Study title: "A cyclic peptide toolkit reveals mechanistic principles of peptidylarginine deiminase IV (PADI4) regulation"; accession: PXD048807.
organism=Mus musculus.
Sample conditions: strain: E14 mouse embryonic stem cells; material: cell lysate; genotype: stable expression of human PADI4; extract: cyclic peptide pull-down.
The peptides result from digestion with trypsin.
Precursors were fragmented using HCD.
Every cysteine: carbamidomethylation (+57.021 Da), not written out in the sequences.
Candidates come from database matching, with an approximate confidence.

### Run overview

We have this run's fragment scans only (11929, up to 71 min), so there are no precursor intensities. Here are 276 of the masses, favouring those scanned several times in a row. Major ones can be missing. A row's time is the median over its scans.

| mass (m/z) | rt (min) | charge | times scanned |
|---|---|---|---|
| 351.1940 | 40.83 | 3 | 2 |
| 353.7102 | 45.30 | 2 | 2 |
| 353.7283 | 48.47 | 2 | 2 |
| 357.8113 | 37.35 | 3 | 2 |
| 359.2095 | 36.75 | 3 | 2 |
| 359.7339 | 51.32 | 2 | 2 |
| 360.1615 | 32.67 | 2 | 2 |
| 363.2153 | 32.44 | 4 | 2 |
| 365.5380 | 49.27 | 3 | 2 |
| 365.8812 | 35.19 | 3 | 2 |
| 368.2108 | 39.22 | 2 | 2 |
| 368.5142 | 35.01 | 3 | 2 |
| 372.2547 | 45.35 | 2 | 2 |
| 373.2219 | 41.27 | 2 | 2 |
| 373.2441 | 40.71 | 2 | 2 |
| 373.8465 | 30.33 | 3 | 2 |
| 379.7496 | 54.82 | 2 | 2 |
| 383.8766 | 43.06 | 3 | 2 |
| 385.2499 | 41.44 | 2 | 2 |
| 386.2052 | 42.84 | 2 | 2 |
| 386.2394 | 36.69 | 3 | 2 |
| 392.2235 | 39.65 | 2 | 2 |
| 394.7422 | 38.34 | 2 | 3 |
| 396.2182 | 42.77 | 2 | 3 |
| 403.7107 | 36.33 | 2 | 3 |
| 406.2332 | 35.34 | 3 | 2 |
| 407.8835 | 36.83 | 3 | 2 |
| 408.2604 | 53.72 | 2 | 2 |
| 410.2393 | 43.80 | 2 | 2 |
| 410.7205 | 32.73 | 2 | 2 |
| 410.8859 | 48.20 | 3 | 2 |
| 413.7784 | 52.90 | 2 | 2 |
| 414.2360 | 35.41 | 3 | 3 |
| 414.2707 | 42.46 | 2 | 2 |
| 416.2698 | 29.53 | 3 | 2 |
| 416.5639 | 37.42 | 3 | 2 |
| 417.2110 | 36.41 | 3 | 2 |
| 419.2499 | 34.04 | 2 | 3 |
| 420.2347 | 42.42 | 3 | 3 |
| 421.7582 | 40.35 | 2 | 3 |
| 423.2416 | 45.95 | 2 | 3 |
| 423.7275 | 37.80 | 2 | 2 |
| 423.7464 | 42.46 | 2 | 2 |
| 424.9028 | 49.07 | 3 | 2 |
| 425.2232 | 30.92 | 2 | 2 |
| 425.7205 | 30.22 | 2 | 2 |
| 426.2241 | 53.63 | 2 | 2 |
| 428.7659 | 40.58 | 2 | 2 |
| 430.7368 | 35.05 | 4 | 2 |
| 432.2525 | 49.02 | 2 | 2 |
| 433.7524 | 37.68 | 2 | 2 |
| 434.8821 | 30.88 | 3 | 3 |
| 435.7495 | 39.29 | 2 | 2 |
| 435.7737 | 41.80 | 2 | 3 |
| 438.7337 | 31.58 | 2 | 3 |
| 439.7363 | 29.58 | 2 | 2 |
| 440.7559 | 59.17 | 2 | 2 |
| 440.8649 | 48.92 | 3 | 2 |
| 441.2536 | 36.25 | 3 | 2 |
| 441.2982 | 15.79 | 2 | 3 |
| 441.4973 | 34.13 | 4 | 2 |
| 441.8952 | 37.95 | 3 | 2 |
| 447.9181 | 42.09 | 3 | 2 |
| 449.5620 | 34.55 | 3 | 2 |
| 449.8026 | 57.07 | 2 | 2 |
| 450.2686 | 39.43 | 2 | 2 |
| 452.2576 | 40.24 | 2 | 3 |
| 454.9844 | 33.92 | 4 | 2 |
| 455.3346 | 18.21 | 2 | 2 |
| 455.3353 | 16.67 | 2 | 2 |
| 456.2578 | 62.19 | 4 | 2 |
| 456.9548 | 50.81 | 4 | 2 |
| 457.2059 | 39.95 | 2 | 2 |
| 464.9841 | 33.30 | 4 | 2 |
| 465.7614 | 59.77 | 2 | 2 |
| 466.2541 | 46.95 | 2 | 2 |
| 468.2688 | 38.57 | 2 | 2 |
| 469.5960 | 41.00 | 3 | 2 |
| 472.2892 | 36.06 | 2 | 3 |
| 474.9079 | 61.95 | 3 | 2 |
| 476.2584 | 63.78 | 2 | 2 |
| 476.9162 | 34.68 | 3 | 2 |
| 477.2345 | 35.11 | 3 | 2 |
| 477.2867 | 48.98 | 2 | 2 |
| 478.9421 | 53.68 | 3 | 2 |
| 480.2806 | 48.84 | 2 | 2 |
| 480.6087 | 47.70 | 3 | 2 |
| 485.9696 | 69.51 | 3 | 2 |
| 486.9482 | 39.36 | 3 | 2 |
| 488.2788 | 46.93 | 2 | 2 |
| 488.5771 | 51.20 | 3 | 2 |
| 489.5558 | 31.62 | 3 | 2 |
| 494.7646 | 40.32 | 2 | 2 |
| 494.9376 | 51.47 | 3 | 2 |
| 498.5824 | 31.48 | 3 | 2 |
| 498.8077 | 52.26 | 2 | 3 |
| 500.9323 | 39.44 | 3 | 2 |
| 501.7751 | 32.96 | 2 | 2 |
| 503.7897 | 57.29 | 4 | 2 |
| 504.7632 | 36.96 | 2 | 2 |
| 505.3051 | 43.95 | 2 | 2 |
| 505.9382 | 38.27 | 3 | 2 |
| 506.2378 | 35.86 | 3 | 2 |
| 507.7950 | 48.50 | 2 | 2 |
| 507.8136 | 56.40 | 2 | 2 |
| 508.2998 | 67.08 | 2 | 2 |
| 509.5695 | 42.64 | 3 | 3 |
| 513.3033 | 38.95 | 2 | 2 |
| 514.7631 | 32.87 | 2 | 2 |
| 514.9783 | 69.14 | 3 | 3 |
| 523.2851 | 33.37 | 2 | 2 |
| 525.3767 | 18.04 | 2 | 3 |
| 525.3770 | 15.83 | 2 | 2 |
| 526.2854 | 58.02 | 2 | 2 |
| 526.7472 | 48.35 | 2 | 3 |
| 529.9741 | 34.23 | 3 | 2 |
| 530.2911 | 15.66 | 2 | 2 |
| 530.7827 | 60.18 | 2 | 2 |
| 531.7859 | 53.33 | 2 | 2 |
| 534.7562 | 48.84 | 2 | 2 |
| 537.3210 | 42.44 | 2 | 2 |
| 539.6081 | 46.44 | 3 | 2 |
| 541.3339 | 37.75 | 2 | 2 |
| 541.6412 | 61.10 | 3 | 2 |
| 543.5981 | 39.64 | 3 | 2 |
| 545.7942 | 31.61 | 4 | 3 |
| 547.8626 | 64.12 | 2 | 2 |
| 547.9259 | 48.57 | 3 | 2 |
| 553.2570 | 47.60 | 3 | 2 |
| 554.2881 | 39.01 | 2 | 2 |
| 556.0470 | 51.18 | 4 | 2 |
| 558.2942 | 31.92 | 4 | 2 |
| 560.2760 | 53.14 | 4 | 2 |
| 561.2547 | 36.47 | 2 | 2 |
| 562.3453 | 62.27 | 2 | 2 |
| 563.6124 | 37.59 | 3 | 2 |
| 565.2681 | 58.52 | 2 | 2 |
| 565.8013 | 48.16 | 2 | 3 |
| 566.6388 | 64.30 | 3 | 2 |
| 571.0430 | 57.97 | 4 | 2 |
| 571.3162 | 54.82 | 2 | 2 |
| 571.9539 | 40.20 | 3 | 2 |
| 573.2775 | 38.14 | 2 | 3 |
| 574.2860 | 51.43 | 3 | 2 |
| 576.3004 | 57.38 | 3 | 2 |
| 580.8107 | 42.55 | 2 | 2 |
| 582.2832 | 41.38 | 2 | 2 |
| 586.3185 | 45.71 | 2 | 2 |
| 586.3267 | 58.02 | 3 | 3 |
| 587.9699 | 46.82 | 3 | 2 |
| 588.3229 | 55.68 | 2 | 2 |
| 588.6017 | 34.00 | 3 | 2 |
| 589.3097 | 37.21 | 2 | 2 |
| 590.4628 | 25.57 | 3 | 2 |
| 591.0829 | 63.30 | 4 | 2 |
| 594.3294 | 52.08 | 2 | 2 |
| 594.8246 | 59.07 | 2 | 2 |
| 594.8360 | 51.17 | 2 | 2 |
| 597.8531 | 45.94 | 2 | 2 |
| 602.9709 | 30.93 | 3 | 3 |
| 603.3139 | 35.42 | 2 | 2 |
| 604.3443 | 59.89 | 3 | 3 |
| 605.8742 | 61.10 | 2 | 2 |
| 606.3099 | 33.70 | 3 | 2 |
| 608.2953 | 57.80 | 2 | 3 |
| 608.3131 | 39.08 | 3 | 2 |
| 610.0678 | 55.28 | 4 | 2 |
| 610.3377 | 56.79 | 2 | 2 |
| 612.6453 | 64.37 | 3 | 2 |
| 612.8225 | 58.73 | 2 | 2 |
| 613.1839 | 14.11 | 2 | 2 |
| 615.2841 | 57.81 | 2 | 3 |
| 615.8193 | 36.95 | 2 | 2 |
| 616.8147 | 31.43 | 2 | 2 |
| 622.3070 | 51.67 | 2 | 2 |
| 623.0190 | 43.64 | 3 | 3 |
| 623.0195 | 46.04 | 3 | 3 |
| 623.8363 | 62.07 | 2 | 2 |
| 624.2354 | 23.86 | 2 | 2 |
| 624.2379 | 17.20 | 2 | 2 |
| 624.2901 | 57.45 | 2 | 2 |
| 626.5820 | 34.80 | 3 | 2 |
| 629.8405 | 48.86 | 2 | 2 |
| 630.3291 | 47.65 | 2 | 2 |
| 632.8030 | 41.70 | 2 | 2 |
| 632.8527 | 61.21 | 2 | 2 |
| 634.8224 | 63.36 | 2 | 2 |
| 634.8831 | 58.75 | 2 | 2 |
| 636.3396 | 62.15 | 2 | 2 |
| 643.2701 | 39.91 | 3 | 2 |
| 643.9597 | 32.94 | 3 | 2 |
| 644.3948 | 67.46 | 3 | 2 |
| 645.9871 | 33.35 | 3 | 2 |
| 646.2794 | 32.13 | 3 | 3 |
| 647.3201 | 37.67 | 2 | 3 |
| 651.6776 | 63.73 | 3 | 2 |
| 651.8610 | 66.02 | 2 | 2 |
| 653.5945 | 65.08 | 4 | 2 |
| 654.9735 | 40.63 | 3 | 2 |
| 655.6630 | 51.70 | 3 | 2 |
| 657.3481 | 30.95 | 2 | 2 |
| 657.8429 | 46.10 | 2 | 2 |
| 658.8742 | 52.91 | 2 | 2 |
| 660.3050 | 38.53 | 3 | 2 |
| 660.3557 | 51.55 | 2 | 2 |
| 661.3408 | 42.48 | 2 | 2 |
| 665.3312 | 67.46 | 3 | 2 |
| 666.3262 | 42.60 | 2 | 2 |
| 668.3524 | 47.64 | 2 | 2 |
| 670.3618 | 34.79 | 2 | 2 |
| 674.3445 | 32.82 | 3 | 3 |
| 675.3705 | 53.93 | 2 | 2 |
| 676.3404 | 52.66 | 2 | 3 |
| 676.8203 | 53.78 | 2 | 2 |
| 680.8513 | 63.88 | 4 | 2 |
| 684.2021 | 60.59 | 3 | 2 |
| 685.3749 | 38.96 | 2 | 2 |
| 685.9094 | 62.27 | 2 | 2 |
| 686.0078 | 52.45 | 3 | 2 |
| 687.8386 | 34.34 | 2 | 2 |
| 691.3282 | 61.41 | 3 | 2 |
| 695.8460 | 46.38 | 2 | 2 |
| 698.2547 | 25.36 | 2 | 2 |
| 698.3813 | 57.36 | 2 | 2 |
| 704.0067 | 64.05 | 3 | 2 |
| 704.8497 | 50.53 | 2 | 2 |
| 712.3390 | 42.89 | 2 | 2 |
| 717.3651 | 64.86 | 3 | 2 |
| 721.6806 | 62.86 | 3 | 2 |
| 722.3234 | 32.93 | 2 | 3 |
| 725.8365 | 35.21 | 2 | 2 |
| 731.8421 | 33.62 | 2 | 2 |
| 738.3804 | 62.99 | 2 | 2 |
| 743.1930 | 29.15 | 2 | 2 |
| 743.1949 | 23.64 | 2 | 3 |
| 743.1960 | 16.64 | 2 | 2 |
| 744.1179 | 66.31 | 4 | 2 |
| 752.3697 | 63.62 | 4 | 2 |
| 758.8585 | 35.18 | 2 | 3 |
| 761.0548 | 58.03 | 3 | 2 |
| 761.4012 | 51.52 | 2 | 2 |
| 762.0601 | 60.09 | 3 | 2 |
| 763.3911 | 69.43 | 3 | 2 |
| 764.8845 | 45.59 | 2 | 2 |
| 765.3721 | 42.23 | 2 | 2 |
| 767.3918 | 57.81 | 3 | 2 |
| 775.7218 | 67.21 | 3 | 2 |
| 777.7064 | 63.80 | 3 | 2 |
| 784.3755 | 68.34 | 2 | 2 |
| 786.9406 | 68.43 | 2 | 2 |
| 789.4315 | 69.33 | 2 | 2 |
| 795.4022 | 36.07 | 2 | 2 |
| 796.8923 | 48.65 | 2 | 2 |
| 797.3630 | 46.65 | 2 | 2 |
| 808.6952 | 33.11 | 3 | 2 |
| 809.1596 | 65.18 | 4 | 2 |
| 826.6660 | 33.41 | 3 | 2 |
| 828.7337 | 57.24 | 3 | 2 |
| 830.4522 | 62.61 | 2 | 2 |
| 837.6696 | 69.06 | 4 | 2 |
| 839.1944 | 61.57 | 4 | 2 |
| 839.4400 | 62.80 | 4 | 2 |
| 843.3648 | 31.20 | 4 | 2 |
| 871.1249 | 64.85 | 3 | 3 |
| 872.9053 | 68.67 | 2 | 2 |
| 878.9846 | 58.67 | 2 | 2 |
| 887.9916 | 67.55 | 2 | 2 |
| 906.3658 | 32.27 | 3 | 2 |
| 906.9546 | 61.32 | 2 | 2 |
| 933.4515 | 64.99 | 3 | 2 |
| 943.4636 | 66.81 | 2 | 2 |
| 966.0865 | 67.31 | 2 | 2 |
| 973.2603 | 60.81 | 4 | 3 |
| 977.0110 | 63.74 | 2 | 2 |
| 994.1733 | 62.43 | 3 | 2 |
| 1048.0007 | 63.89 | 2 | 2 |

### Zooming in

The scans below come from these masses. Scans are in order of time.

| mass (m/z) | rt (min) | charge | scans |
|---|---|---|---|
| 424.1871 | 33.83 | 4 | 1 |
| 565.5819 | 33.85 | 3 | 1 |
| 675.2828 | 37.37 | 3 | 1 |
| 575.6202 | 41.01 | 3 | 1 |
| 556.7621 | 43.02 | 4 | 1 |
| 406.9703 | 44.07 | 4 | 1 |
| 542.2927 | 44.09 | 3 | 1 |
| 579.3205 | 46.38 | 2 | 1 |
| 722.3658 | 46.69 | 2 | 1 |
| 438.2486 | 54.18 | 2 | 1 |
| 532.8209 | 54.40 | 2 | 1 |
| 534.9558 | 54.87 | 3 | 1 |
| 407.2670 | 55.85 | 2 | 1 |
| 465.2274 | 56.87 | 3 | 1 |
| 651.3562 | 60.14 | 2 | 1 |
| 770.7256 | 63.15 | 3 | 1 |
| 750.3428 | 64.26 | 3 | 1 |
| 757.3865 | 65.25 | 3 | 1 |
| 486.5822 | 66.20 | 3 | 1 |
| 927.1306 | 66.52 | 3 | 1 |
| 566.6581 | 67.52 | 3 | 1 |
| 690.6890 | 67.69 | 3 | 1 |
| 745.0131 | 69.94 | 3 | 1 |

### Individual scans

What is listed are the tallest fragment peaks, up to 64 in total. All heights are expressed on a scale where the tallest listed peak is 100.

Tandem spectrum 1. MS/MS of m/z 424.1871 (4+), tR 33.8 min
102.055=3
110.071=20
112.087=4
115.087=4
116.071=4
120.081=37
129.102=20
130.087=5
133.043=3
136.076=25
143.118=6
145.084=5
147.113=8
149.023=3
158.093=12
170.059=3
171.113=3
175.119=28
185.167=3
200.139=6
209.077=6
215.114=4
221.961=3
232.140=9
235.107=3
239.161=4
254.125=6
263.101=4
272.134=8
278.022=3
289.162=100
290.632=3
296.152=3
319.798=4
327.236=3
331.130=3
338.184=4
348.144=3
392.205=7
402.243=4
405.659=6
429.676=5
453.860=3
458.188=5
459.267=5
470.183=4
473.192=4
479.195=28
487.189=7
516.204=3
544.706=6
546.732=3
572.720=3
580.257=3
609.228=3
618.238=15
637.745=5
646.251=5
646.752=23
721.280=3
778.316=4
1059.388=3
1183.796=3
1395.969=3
Candidate: FDDHGRNDYDGIGGR (99%)
Peak assignments:
y3	289.16
imm. F	120.08
y1	175.12
b8++	479.20
imm. Y	136.08
b11++	646.75
imm. H	110.07
b10++	618.24
y1-NH3	158.09
y2	232.14
y3-NH3	272.13
internal-GI-CO	143.12
y5	459.27
y3++	145.08
b11-H2O++	637.75
y4	402.24
b2	263.10
b8+++	319.80
y2-NH3	215.11
b8-H2O++	470.18
imm. R-NH3	112.09
internal-GI	171.11
a2	235.11
b10-H2O++	609.23

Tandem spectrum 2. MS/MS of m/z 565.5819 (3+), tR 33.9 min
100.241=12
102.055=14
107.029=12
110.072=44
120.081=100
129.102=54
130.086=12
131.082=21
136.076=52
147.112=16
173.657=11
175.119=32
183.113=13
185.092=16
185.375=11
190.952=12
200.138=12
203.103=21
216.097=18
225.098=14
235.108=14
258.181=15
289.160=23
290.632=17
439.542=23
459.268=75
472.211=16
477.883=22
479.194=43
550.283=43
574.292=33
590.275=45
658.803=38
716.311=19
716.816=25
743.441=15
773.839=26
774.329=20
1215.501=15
Candidate: FDDHGRNDYDGIGGR isolated at M+1 (99%)
Peak assignments:
imm. F	120.08
y5	459.27
imm. Y	136.08
y11++	590.28
imm. H	110.07
b8++	479.19
y12++	658.80
y6	574.29
y1	175.12
y14++	773.84
y13++ M+1	716.82
y12+++	439.54
y3	289.16
y13+++	477.88
y13++	716.31
a2	235.11

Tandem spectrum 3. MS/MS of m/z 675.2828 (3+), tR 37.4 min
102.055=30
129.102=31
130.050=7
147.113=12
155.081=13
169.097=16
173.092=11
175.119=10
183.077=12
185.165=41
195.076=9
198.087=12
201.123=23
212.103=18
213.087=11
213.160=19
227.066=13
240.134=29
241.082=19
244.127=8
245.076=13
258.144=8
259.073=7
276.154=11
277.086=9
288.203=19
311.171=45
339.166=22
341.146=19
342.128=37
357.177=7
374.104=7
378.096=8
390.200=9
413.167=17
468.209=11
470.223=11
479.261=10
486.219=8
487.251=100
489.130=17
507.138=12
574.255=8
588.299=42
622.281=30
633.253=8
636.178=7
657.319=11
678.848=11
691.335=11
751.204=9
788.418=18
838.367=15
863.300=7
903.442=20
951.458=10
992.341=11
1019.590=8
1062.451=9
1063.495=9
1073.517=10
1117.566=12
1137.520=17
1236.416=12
Candidate: EAGVEM[Oxidation]DDEEDLSTPNEK (99%)
Peak assignments:
y4	487.25
y5	588.30
y1-H2O	129.10
a1	102.06
b4-H2O	339.17
y8	903.44
internal-PNE	341.15
y7	788.42
internal-EM[Oxidation]DD	507.14
y1	147.11
b2-H2O	183.08
b11	1236.42
a2	173.09
y2	276.15
y4-NH3	470.22
b9	992.34
b5-H2O	468.21
y6-H2O	657.32
y3	390.20
y4++	244.13
b5	486.22
b6	633.25
internal-M[Oxidation]DD	378.10
y2-H2O	258.14
b8	863.30
b4	357.18

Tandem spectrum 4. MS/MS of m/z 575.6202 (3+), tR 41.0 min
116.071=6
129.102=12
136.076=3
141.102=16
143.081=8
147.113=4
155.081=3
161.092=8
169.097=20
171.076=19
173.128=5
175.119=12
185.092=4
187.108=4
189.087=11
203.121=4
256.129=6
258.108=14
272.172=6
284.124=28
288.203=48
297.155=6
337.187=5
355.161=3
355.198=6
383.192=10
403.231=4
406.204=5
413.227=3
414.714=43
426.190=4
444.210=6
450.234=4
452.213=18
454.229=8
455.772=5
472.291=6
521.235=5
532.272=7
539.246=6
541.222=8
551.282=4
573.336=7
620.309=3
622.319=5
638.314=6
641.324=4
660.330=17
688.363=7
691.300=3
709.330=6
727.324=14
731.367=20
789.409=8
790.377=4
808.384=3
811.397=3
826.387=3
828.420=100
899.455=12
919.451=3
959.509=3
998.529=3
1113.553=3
Candidate: STSPAPADVAPAQEDLR (99%)
Peak assignments:
y7	828.42
y2	288.20
y7++	414.71
internal-PAD	284.12
y6	731.37
internal-PA	169.10
b2-H2O	171.08
internal-PAPAD	452.21
y5	660.33
internal-PA-CO	141.10
b3-H2O	258.11
b8	727.32
y8	899.46
y1	175.12
b2	189.09
internal-PADV	383.19
internal-PAQED	541.22
internal-PADVA	454.23
a2	161.09
y4	532.27
b5	444.21
internal-PAQ	297.16
internal-SPA	256.13
internal-PAPA	337.19
y7-NH3++	406.20
internal-PAPADV	551.28
y3	403.23
internal-SP	185.09
y8++	450.23
y12++	641.32
b9	826.39
y10	1113.55
y9	998.53
y7-NH3	811.40
b4-H2O	355.16
b9-H2O	808.38
Another precursor seems to contribute: KGEKDIPGLTDTTVPR (3+, m/z 576.32): y2 272.17, y4 472.29, y5 573.34, y6 688.36, y7 789.41, y9 959.51

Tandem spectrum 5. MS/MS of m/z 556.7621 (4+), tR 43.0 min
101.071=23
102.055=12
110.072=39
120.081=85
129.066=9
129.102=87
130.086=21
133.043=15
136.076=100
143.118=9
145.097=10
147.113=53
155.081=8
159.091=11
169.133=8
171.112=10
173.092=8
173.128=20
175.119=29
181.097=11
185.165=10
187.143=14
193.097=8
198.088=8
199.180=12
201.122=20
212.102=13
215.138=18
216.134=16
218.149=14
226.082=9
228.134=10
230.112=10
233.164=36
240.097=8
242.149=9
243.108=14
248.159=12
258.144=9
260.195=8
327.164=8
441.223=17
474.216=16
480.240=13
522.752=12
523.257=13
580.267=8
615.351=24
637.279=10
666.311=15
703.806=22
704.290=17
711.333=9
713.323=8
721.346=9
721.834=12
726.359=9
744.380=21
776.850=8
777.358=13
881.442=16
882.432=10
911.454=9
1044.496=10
Candidate: SKEEYQQTWYHEGPNSLK (99%)
Peak assignments:
imm. Y	136.08
y1-H2O	129.10
y1	147.11
imm. H	110.07
y6	615.35
imm. Q	101.07
y1-NH3	130.09
y7	744.38
y8++	441.22
b2	216.13
y8	881.44
b4	474.22
y11++	666.31
y9++ M+1	523.26
y9++	522.75
imm. E	102.06
y12-NH3++	721.83
imm. W	159.09
b5	637.28
y9	1044.50
y7-H2O	726.36
y12-H2O++	721.35
b3-H2O	327.16
y2	260.20
b3++	173.09

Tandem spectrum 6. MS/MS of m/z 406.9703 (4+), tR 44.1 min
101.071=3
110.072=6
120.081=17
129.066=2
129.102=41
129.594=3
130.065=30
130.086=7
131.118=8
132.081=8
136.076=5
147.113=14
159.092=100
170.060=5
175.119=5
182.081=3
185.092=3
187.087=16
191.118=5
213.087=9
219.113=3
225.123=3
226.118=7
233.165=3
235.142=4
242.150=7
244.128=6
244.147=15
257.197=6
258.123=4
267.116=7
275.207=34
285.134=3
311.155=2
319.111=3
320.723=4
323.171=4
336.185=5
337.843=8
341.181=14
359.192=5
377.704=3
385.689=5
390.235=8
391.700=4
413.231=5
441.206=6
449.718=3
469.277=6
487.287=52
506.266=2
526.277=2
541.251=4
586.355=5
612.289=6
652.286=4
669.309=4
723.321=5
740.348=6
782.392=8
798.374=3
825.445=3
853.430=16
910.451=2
Candidate: LQFHAGQAWVPDKK (99%)
Peak assignments:
imm. W	159.09
y4	487.29
y1-H2O	129.10
y2	275.21
imm. F	120.08
b8	853.43
y4++	244.15
y1	147.11
internal-PDK	341.18
internal-PD	213.09
b7	782.39
y3	390.24
b2	242.15
y1-NH3	130.09
imm. H	110.07
y2-H2O	257.20
internal-DK	244.13
y4-H2O	469.28
y5	586.36
y7-H2O++	413.23
y4-H2O++	235.14
b7++	391.70
internal-AW	258.12
internal-FH	285.13
imm. Q	101.07
internal-PD-CO	185.09
b2-NH3	225.12
y2-NH3++	129.59
y9-NH3++	506.27
b4	526.28
internal-AG	129.07

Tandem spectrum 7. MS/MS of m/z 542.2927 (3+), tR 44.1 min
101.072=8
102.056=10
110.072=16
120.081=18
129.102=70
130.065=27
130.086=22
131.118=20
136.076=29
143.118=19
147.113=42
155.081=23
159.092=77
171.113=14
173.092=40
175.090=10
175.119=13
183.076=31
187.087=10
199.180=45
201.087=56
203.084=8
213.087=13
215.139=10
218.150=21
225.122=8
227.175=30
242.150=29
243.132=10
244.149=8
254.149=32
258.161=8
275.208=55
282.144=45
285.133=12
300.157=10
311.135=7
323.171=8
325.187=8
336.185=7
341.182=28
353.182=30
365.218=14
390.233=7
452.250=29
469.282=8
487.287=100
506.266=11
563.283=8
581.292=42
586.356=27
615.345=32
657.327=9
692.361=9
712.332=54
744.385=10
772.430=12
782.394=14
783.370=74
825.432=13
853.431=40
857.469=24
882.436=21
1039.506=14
The same neutral mass as scan 6, at another charge and at about the same time. The peaks in common include scan 6's b7, b8, y1, y2, y3, y4, y4++ and y5.
Candidate: LQFHAGQAWVPDKK (99%)
Peak assignments:
y4	487.29
imm. W	159.09
y1-H2O	129.10
y2	275.21
y1	147.11
b8	853.43
b2	242.15
internal-PDK	341.18
y5	586.36
y1-NH3	130.09
imm. F	120.08
imm. H	110.07
b7	782.39
b9	1039.51
a8	825.43
y6	772.43
y9-NH3++	506.27
y12++	692.36
imm. Q	101.07
b2-NH3	225.12
y4-H2O	469.28
y4++	244.15
y3	390.23
Another precursor seems to contribute: EAVAMESFAK (2+, m/z 541.76): b2 201.09, y2 218.15, b3 300.16, y3 365.22, y4 452.25, y5 581.29, y6 712.33, y7 783.37, y8 882.44

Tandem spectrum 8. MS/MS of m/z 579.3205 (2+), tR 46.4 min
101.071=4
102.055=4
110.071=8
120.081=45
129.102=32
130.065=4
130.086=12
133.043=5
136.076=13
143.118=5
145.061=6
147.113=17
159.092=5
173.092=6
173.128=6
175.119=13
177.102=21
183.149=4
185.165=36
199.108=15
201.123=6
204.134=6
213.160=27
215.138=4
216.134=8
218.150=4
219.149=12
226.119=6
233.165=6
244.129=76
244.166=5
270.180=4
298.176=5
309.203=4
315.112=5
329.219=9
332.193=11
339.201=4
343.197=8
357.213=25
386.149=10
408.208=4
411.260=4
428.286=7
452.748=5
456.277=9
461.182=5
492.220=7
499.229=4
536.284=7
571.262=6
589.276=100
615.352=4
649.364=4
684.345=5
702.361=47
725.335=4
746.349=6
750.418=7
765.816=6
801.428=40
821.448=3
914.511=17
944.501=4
Candidate: SGVIVLPCGAGK (99%)
Peak assignments:
y6	589.28
b3	244.13
y7	702.36
y8	801.43
internal-VI-CO	185.17
y1-H2O	129.10
internal-VI	213.16
b4	357.21
y1	147.11
y9	914.51
y1-NH3	130.09
y4	332.19
internal-PCGA	386.15
b5	456.28
a4	329.22
a3	216.13
a5	428.29
y5	492.22
b2	145.06
b3-H2O	226.12
y2	204.13
imm. C(cam)	133.04
internal-PCG	315.11
internal-GVI	270.18
b4-H2O	339.20

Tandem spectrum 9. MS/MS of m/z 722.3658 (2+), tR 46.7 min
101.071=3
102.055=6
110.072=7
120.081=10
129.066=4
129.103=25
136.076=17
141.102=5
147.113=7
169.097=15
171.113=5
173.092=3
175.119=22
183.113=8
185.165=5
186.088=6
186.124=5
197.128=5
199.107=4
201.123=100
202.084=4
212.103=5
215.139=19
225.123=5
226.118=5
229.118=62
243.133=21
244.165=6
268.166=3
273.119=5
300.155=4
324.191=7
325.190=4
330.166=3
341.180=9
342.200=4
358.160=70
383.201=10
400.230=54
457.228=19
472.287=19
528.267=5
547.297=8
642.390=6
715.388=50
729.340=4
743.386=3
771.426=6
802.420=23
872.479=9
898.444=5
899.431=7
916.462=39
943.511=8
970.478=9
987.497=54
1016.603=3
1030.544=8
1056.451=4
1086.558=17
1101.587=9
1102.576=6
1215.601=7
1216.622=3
Candidate: DIEVANSPAFPQR (99%)
Peak assignments:
a2	201.12
b3	358.16
b2	229.12
y9	987.50
y3	400.23
y6	715.39
y8	916.46
y7	802.42
y1	175.12
internal-IE	243.13
internal-IE-CO	215.14
b4	457.23
y10	1086.56
internal-PA	169.10
y3-NH3	383.20
imm. F	120.08
y9-NH3	970.48
y4	547.30
y8-NH3	899.43
y11	1215.60
internal-IEV-H2O	324.19
internal-AN	186.09
imm. E	102.06
b5	528.27
internal-PQ	226.12
internal-PA-CO	141.10
internal-IE-H2O	225.12
internal-VA	171.11
internal-ANS	273.12
y8-H2O	898.44
internal-EVA	300.16
b7	729.34
internal-IEV	342.20
internal-NS	202.08
imm. Q	101.07
a3	330.17

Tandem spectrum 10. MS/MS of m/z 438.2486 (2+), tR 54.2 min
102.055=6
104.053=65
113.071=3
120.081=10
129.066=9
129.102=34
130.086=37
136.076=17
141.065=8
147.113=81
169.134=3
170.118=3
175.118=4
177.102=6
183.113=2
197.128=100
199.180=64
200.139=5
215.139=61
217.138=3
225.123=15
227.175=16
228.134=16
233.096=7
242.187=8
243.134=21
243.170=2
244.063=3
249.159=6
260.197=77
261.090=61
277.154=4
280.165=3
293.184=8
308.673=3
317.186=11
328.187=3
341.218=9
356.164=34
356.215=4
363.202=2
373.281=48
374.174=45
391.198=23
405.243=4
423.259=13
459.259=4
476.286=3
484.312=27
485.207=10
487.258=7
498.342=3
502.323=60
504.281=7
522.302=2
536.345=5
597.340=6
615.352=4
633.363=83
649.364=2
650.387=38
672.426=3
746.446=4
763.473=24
Candidate: ELMELLK (99%)
Peak assignments:
y5	633.36
y1	147.11
y2	260.20
imm. M	104.05
internal-ME	261.09
a2	215.14
y4	502.32
y3	373.28
b3	374.17
y1-NH3	130.09
b3-H2O	356.16
y1-H2O	129.10
y4-H2O	484.31
b2	243.13
b2-H2O	225.12
y5++	317.19
b4-H2O	485.21
y2-H2O	242.19
internal-LMEL	487.26
internal-ME-CO	233.10
a1	102.06
internal-ELL	356.22
y5-H2O	615.35
y6	746.45
y5-NH3++	308.67
y2-NH3	243.17
Another precursor seems to contribute: LLNLYIK (2+, m/z 438.78): b2 227.18, b3 341.22, y3 423.26, y4 536.35, y5 650.39, y6 763.47

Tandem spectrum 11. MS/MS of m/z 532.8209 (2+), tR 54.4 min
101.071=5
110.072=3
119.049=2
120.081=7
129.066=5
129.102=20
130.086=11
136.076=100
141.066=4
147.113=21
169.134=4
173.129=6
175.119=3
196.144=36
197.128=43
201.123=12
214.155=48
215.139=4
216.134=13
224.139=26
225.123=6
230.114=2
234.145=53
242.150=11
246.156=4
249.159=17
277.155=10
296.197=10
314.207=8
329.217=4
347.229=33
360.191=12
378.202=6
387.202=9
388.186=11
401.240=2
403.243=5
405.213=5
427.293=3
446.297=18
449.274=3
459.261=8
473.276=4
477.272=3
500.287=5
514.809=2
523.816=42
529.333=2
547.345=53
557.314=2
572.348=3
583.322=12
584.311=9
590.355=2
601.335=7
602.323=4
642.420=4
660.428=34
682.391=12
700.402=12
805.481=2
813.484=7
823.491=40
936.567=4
Candidate: QLYLTVLSK (99%)
Peak assignments:
imm. Y	136.08
y5	547.35
y2	234.15
a2	214.16
p-H2O++	523.82
y7	823.49
y6	660.43
y3	347.23
b2-H2O	224.14
y1	147.11
y1-H2O	129.10
y4	446.30
internal-LY-CO	249.16
y2-H2O	216.13
internal-TV	201.12
internal-YLT-H2O	360.19
b6-H2O	700.40
b3-NH3	388.19
b2	242.15
y1-NH3	130.09
internal-LTV-H2O	296.20
internal-LY	277.16
b3-H2O	387.20
internal-LTV	314.21
b7-H2O	813.48
b5-H2O	601.34
b2-NH3	225.12
internal-TV-CO	173.13
internal-YLT	378.20
y7-H2O++	403.24
a1	101.07
b3	405.21
b4-H2O	500.29
y4-NH3++	215.14
b5-NH3	602.32
y8	936.57
y6-H2O	642.42
y3-H2O	329.22
internal-YLTV	477.27
internal-LTVL	427.29
y7-H2O	805.48
y5-H2O	529.33
internal-TVLS	401.24

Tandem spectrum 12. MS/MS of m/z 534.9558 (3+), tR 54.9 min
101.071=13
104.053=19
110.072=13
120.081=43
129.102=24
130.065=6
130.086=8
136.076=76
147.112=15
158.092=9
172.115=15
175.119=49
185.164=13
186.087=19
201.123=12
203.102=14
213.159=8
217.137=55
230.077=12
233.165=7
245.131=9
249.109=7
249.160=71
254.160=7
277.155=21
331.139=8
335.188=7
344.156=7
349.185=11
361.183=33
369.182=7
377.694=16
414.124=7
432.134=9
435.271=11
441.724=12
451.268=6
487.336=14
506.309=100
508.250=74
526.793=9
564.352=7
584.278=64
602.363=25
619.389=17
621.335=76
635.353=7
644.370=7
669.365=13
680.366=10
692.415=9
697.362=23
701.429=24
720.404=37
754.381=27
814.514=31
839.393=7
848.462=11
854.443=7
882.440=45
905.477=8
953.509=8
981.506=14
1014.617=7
Candidate: MLDNDSILVDAIRK (99%)
Peak assignments:
a2	217.14
y7	814.51
y5	602.36
y6	701.43
y1-H2O	129.10
imm. M	104.05
y1	147.11
y4	487.34
b2	245.13
y1-NH3	130.09
Another precursor seems to contribute: RPSENLGQVLFGER (3+, m/z 534.62): y1 175.12, b2 254.16, y3 361.18, y4 508.25, b5 584.28, y5 621.34, b6 697.36, y6 720.40, b7 754.38, y7 848.46, b8 882.44, y8 905.48, b9 981.51

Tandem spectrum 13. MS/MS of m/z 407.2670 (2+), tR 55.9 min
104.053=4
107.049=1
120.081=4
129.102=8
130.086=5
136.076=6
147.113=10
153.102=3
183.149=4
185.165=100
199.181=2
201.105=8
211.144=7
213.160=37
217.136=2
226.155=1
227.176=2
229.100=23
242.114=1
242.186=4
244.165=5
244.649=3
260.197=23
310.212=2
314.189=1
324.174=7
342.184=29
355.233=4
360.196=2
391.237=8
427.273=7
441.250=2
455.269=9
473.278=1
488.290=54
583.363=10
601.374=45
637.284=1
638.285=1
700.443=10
Candidate: LVLPMIK (99%)
Peak assignments:
a2	185.17
y4	488.29
y5	601.37
b2	213.16
internal-LPM	342.18
y2	260.20
internal-PM	229.10
y1	147.11
y6	700.44
internal-LPMI	455.27
y1-H2O	129.10
y3	391.24
internal-PM-CO	201.11
internal-LP	211.14
y1-NH3	130.09
y2-H2O	242.19
imm. M	104.05
internal-LP-CO	183.15
y4++	244.65
internal-VLPM	441.25
internal-VLP	310.21

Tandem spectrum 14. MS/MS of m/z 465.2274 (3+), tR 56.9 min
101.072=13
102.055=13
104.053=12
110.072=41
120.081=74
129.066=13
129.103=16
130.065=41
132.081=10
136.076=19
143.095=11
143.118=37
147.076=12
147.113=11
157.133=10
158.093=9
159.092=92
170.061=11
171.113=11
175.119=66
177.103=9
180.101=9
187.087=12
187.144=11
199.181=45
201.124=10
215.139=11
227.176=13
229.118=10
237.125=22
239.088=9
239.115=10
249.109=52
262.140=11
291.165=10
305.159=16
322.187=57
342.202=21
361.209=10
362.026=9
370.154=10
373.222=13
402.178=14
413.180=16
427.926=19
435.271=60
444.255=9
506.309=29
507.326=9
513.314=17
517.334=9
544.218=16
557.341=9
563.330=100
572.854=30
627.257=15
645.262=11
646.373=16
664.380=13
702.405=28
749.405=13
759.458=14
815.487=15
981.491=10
Candidate: SSTHMTWGALFR (99%)
Peak assignments:
y5	563.33
imm. W	159.09
imm. F	120.08
y1	175.12
y3	435.27
y2	322.19
imm. H	110.07
y4	506.31
b4	413.18
y2-NH3	305.16
b5	544.22
b6-H2O	627.26
internal-GA-CO	101.07
y6	749.41
internal-GA	129.07
imm. M	104.05
a2	147.08
b6	645.26
internal-TH	239.12
y8	981.49
internal-THM	370.15
y1-NH3	158.09

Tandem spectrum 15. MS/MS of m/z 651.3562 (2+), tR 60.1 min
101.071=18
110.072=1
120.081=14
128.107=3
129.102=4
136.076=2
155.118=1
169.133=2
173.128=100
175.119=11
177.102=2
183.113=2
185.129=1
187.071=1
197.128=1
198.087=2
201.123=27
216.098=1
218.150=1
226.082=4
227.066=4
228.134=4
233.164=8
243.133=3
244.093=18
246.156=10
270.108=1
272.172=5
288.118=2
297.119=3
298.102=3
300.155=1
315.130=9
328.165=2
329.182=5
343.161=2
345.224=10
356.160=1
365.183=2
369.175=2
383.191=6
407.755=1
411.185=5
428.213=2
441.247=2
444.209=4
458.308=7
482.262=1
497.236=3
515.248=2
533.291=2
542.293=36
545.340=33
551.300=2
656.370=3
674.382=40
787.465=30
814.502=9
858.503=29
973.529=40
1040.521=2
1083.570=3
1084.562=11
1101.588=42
Candidate: TVQDALESLVAR (99%)
Peak assignments:
a2	173.13
y10	1101.59
y9	973.53
y6	674.38
y10-H2O++	542.29
y5	545.34
y7	787.47
y8	858.50
b2	201.12
imm. Q	101.07
internal-QD	244.09
y10-NH3	1084.56
y1	175.12
y2	246.16
y3	345.22
internal-QDA	315.13
y4	458.31
b3	329.18
b4	444.21
internal-VQ	228.13
y10-H2O	1083.57
b5-H2O	497.24
y6-H2O	656.37
internal-LE	243.13
b5	515.25
y10++	551.30
internal-VQD	343.16
b2-H2O	183.11
internal-QDAL	428.21
internal-QD-CO	216.10
internal-DA	187.07
internal-AL	185.13
internal-DAL	300.16

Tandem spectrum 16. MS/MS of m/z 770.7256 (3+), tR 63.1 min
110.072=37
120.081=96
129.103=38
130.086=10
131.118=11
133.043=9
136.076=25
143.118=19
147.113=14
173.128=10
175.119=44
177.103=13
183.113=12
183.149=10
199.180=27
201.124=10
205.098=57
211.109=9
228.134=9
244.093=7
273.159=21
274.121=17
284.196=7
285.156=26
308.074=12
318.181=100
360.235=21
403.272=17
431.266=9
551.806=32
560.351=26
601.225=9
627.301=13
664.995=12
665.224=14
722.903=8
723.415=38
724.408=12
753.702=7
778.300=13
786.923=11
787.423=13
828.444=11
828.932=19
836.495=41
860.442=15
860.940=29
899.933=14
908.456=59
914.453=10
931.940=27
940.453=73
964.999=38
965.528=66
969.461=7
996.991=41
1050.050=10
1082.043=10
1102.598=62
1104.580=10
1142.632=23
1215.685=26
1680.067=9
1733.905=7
Candidate: FGIICM[Oxidation]EDLIHEIYTVGKR (99%)
Peak assignments:
b3	318.18
imm. F	120.08
y15++	940.45
y8	965.53
y9	1102.60
y15-CH4SO++	908.46
b2	205.10
y1	175.12
y16++	996.99
y7	836.50
y16-CH4SO++	965.00
y6	723.42
imm. H	110.07
y9++	551.81
y14++ M+1	860.94
y15-NH3++	931.94
y5	560.35
y10	1215.69
imm. Y	136.08
y3	360.24
a4	403.27
internal-IC	274.12
y14++	860.44
a2	177.10
y13++ M+1	787.42
internal-CM[Oxidation]	308.07
internal-TV-H2O	183.11
y14-CH4SO++	828.44
y13++	786.92
internal-TV	201.12
y18++	1082.04
y18-CH4SO++	1050.05
internal-TV-CO	173.13
b4	431.27
imm. C(cam)	133.04
internal-GII	284.20

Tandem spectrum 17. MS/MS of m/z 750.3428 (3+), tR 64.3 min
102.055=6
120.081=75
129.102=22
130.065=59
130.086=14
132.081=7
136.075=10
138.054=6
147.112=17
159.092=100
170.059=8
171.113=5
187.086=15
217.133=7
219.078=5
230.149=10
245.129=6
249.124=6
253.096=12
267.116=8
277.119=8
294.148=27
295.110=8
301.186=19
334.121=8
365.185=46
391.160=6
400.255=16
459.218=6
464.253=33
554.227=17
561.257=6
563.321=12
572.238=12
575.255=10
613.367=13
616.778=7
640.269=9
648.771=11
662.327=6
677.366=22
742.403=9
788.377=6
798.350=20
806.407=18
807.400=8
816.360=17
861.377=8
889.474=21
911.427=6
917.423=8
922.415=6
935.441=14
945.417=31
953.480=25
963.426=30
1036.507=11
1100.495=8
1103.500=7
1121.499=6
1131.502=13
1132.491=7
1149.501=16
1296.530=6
Candidate: EGDNRPFFWM[Oxidation]FENVVAM[Oxidation]K (99%)
Peak assignments:
imm. W	159.09
imm. F	120.08
y3	365.19
y4	464.25
b8-H2O	945.42
b8	963.43
y2	294.15
y8	953.48
y6	677.37
y1-H2O	129.10
y8-CH4SO	889.47
b7-H2O	798.35
y3-CH4SO	301.19
y7	806.41
b7	816.36
y1	147.11
b5-H2O	554.23
b9	1149.50
y4-CH4SO	400.26
y1-NH3	130.09
y6-CH4SO	613.37
b9-H2O	1131.50
b5	572.24
y5	563.32
b10++	648.77
y9-CH4SO	1036.51
b9++	575.26
y2-CH4SO	230.15
y7-CH4SO	742.40
b10-NH3++	640.27
internal-M[Oxidation]F	295.11
y9	1100.50
y2-NH3	277.12
internal-M[Oxidation]F-CO	267.12
internal-WM[Oxidation]	334.12
internal-PF-CO	217.13
b9-NH3	1132.49
a1	102.06
internal-PF	245.13
internal-FEN	391.16
b10	1296.53
internal-AM[Oxidation]	219.08
internal-VA	171.11

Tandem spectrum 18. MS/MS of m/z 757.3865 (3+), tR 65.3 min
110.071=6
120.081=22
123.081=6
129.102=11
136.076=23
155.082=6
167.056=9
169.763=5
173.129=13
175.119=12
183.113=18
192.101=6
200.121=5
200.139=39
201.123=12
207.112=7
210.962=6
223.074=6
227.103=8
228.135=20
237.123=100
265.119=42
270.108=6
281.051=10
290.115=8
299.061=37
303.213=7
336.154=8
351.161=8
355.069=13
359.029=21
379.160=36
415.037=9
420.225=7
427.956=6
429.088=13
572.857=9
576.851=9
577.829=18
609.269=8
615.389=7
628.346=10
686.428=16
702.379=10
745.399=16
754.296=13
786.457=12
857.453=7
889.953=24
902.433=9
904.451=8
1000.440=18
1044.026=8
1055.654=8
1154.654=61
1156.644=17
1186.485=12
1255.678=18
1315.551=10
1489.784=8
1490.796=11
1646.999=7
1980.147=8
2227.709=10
Candidate: TYNISAMSFTPEELAQALRK (90%)
Peak assignments:
a2	237.12
y10	1154.65
b2	265.12
y3-NH3++	200.14
b3	379.16
y16++	889.95
imm. Y	136.08
imm. F	120.08
internal-NI	228.14
y11	1255.68
y10++	577.83
internal-IS-H2O	183.11
y6	686.43
y13++	745.40
internal-IS-CO	173.13
internal-IS	201.12
y13 M+1	1490.80
y1-H2O	129.10
y11++	628.35
internal-SFT	336.15
y13	1489.78
internal-PE	227.10
internal-SAM	290.12
a3	351.16
y5	615.39
y2	303.21

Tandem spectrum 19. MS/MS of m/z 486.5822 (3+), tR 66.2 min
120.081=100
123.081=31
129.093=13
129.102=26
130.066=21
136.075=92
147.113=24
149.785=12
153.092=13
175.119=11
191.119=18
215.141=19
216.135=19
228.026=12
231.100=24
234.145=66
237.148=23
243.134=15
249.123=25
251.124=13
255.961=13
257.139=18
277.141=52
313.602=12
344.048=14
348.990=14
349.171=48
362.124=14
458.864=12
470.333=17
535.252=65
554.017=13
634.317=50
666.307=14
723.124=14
Candidate: ELAFSYLVWDSK (99%)
Peak assignments:
imm. F	120.08
imm. Y	136.08
y2	234.15
y4	535.25
y5	634.32
y3	349.17
y1-H2O	129.10
y1	147.11
y2-H2O	216.14
a2	215.14
b2	243.13

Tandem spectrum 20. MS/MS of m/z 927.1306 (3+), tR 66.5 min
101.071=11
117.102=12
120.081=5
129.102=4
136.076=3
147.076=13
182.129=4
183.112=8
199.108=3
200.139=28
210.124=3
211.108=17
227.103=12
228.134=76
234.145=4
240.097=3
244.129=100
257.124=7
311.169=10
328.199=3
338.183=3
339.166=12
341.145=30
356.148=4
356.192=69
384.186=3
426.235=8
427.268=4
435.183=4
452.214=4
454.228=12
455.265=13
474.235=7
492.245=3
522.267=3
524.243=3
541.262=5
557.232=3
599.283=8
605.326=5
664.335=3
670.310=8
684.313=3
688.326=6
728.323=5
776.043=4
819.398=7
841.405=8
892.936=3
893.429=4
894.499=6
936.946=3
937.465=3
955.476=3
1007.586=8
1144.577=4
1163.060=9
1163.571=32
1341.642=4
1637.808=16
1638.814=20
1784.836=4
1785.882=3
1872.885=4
Candidate: VQQVPENISFPAEEEKILEFW[Dioxidation]SK (40%); else other (60%)
Peak assignments:
b2	228.13
b3	356.19
internal-PEN	341.15
a2	200.14
y13 M+1	1638.81
b2-NH3	211.11
y13	1637.81
b4	455.27
internal-PE	227.10
b3-NH3	339.17
internal-QVPE	454.23
imm. Q	101.07
y19++	1163.06
y6	841.41
y4	599.28
y13++	819.40
internal-QQ	257.12
internal-PENISF	688.33
y5	728.32
internal-PENIS	541.26
imm. F	120.08
y1-H2O	129.10
y2	234.15
a4	427.27
y3	452.21
y3-NH3	435.18
y5-NH3++	356.15
b2-H2O	210.12
y7-NH3	937.47
internal-PE-CO	199.11
a3	328.20
b3-H2O	338.18
y14++	892.94
b6-NH3	664.34

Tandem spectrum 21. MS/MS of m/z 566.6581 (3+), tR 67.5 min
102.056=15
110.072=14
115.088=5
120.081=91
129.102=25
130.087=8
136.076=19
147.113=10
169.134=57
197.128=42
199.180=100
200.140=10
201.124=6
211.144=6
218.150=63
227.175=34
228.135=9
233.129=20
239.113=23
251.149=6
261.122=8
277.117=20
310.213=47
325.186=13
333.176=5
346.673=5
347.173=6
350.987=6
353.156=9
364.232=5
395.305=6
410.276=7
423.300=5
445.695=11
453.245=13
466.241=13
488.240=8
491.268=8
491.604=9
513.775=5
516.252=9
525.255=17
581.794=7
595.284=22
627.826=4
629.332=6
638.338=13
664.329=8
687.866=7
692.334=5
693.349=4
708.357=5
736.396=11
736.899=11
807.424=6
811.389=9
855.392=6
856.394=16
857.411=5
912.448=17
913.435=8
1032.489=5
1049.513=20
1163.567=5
Candidate: LLPVLIHTFW[Dioxidation]IDAK (90%)
Peak assignments:
a2	199.18
imm. F	120.08
y2	218.15
internal-PV-CO	169.13
internal-LPV	310.21
internal-PV	197.13
b2	227.18
y1-H2O	129.10
internal-HT	239.11
y8	1049.51
y8++	525.26
y7	912.45
imm. H	110.07
y10++	638.34
y12++ M+1	736.90
y12++	736.40
y1	147.11
y2-H2O	200.14
y8-H2O++	516.25
y6	811.39
y12+++ M+1	491.60
y1-NH3	130.09
y12+++	491.27
y5	664.33
y9++	581.79
y11++	687.87
internal-LP	211.14
y2-NH3	201.12
internal-IH	251.15
y10-H2O++	629.33
y3	333.18
b4	423.30
y8-NH3	1032.49
internal-LIH	364.23

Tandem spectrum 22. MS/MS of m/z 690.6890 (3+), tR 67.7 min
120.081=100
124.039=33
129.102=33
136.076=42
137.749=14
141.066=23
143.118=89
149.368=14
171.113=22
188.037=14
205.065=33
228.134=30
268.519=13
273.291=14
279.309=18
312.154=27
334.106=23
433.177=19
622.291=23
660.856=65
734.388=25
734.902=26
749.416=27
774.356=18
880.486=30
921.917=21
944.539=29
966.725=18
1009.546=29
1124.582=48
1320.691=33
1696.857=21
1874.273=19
Candidate: GLGM[Oxidation]EVFPVDFIYRPWK (90%)
Peak assignments:
imm. F	120.08
a2	143.12
y10++	660.86
y8	1124.58
imm. Y	136.08
y10	1320.69
y1-H2O	129.10
internal-GM[Oxidation]	205.07
b3	228.13
y7	1009.55
y5	749.42
internal-PVD	312.15
y11++	734.39
internal-GM[Oxidation]E	334.11
b2	171.11

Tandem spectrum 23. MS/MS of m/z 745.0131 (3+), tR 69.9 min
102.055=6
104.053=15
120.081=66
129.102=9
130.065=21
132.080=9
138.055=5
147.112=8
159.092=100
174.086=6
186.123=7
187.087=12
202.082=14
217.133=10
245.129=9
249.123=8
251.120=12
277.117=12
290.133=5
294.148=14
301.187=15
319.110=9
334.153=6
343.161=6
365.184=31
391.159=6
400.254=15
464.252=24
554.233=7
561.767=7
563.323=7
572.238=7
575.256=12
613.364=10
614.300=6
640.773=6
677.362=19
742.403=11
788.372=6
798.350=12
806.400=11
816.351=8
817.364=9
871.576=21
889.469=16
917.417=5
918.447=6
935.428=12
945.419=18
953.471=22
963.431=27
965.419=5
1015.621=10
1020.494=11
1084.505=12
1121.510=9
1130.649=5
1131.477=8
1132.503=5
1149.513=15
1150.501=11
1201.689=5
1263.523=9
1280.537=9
Against scan 17, the neutral mass is about 15.99 Da lighter. The peaks in common include that scan's y1, y2, y3, y4, y5, y6, y7 and y8. Shifted by that mass, divided by the ion's charge: that scan's b10 to 1280.54, b10++ to 640.77, y9 to 1084.51.
Candidate: EGDNRPFFWMFENVVAM[Oxidation]K (99%)
Peak assignments:
imm. W	159.09
imm. F	120.08
y3	365.18
b8	963.43
y4	464.25
y8	953.47
y6	677.36
b8-H2O	945.42
y8-CH4SO	889.47
y3-CH4SO	301.19
imm. M	104.05
b9	1149.51
y4-CH4SO	400.25
y2	294.15
a8	935.43
b7-H2O	798.35
y9	1084.51
b9++	575.26
y2-NH3	277.12
y7-CH4SO	742.40
y7	806.40
y6-CH4SO	613.36
internal-PF-CO	217.13
b10	1280.54
internal-PF	245.13
b10-NH3	1263.52
a9	1121.51
y1-H2O	129.10
y1	147.11
b7	816.35
y5	563.32
b5	572.24
b5-H2O	554.23
a1	102.06
internal-FEN	391.16
b10++	640.77
internal-FW	334.15
internal-ENV	343.16
b9-NH3	1132.50

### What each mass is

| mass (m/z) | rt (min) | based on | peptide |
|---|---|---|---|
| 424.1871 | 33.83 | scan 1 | FDDHGRNDYDGIGGR |
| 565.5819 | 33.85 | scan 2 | FDDHGRNDYDGIGGR isolated at M+1 |
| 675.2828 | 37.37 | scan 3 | EAGVEM[Oxidation]DDEEDLSTPNEK |
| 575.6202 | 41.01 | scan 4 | STSPAPADVAPAQEDLR |
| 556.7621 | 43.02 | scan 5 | SKEEYQQTWYHEGPNSLK |
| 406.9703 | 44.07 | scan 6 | LQFHAGQAWVPDKK |
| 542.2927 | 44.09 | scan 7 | LQFHAGQAWVPDKK |
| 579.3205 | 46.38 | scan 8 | SGVIVLPCGAGK |
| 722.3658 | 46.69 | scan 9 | DIEVANSPAFPQR |
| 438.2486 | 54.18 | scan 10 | ELMELLK |
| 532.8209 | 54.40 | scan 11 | QLYLTVLSK |
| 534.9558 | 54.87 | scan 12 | MLDNDSILVDAIRK |
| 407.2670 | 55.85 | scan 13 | LVLPMIK |
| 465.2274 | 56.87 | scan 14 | SSTHMTWGALFR |
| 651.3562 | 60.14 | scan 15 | TVQDALESLVAR |
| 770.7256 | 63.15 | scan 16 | FGIICM[Oxidation]EDLIHEIYTVGKR |
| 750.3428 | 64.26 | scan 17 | EGDNRPFFWM[Oxidation]FENVVAM[Oxidation]K |
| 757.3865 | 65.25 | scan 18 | TYNISAMSFTPEELAQALRK |
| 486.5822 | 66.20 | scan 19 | ELAFSYLVWDSK |
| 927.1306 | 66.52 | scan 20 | VQQVPENISFPAEEEKILEFW[Dioxidation]SK (only a guess) |
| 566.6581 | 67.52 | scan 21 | LLPVLIHTFW[Dioxidation]IDAK |
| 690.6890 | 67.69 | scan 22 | GLGM[Oxidation]EVFPVDFIYRPWK |
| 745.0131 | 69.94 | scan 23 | EGDNRPFFWMFENVVAM[Oxidation]K |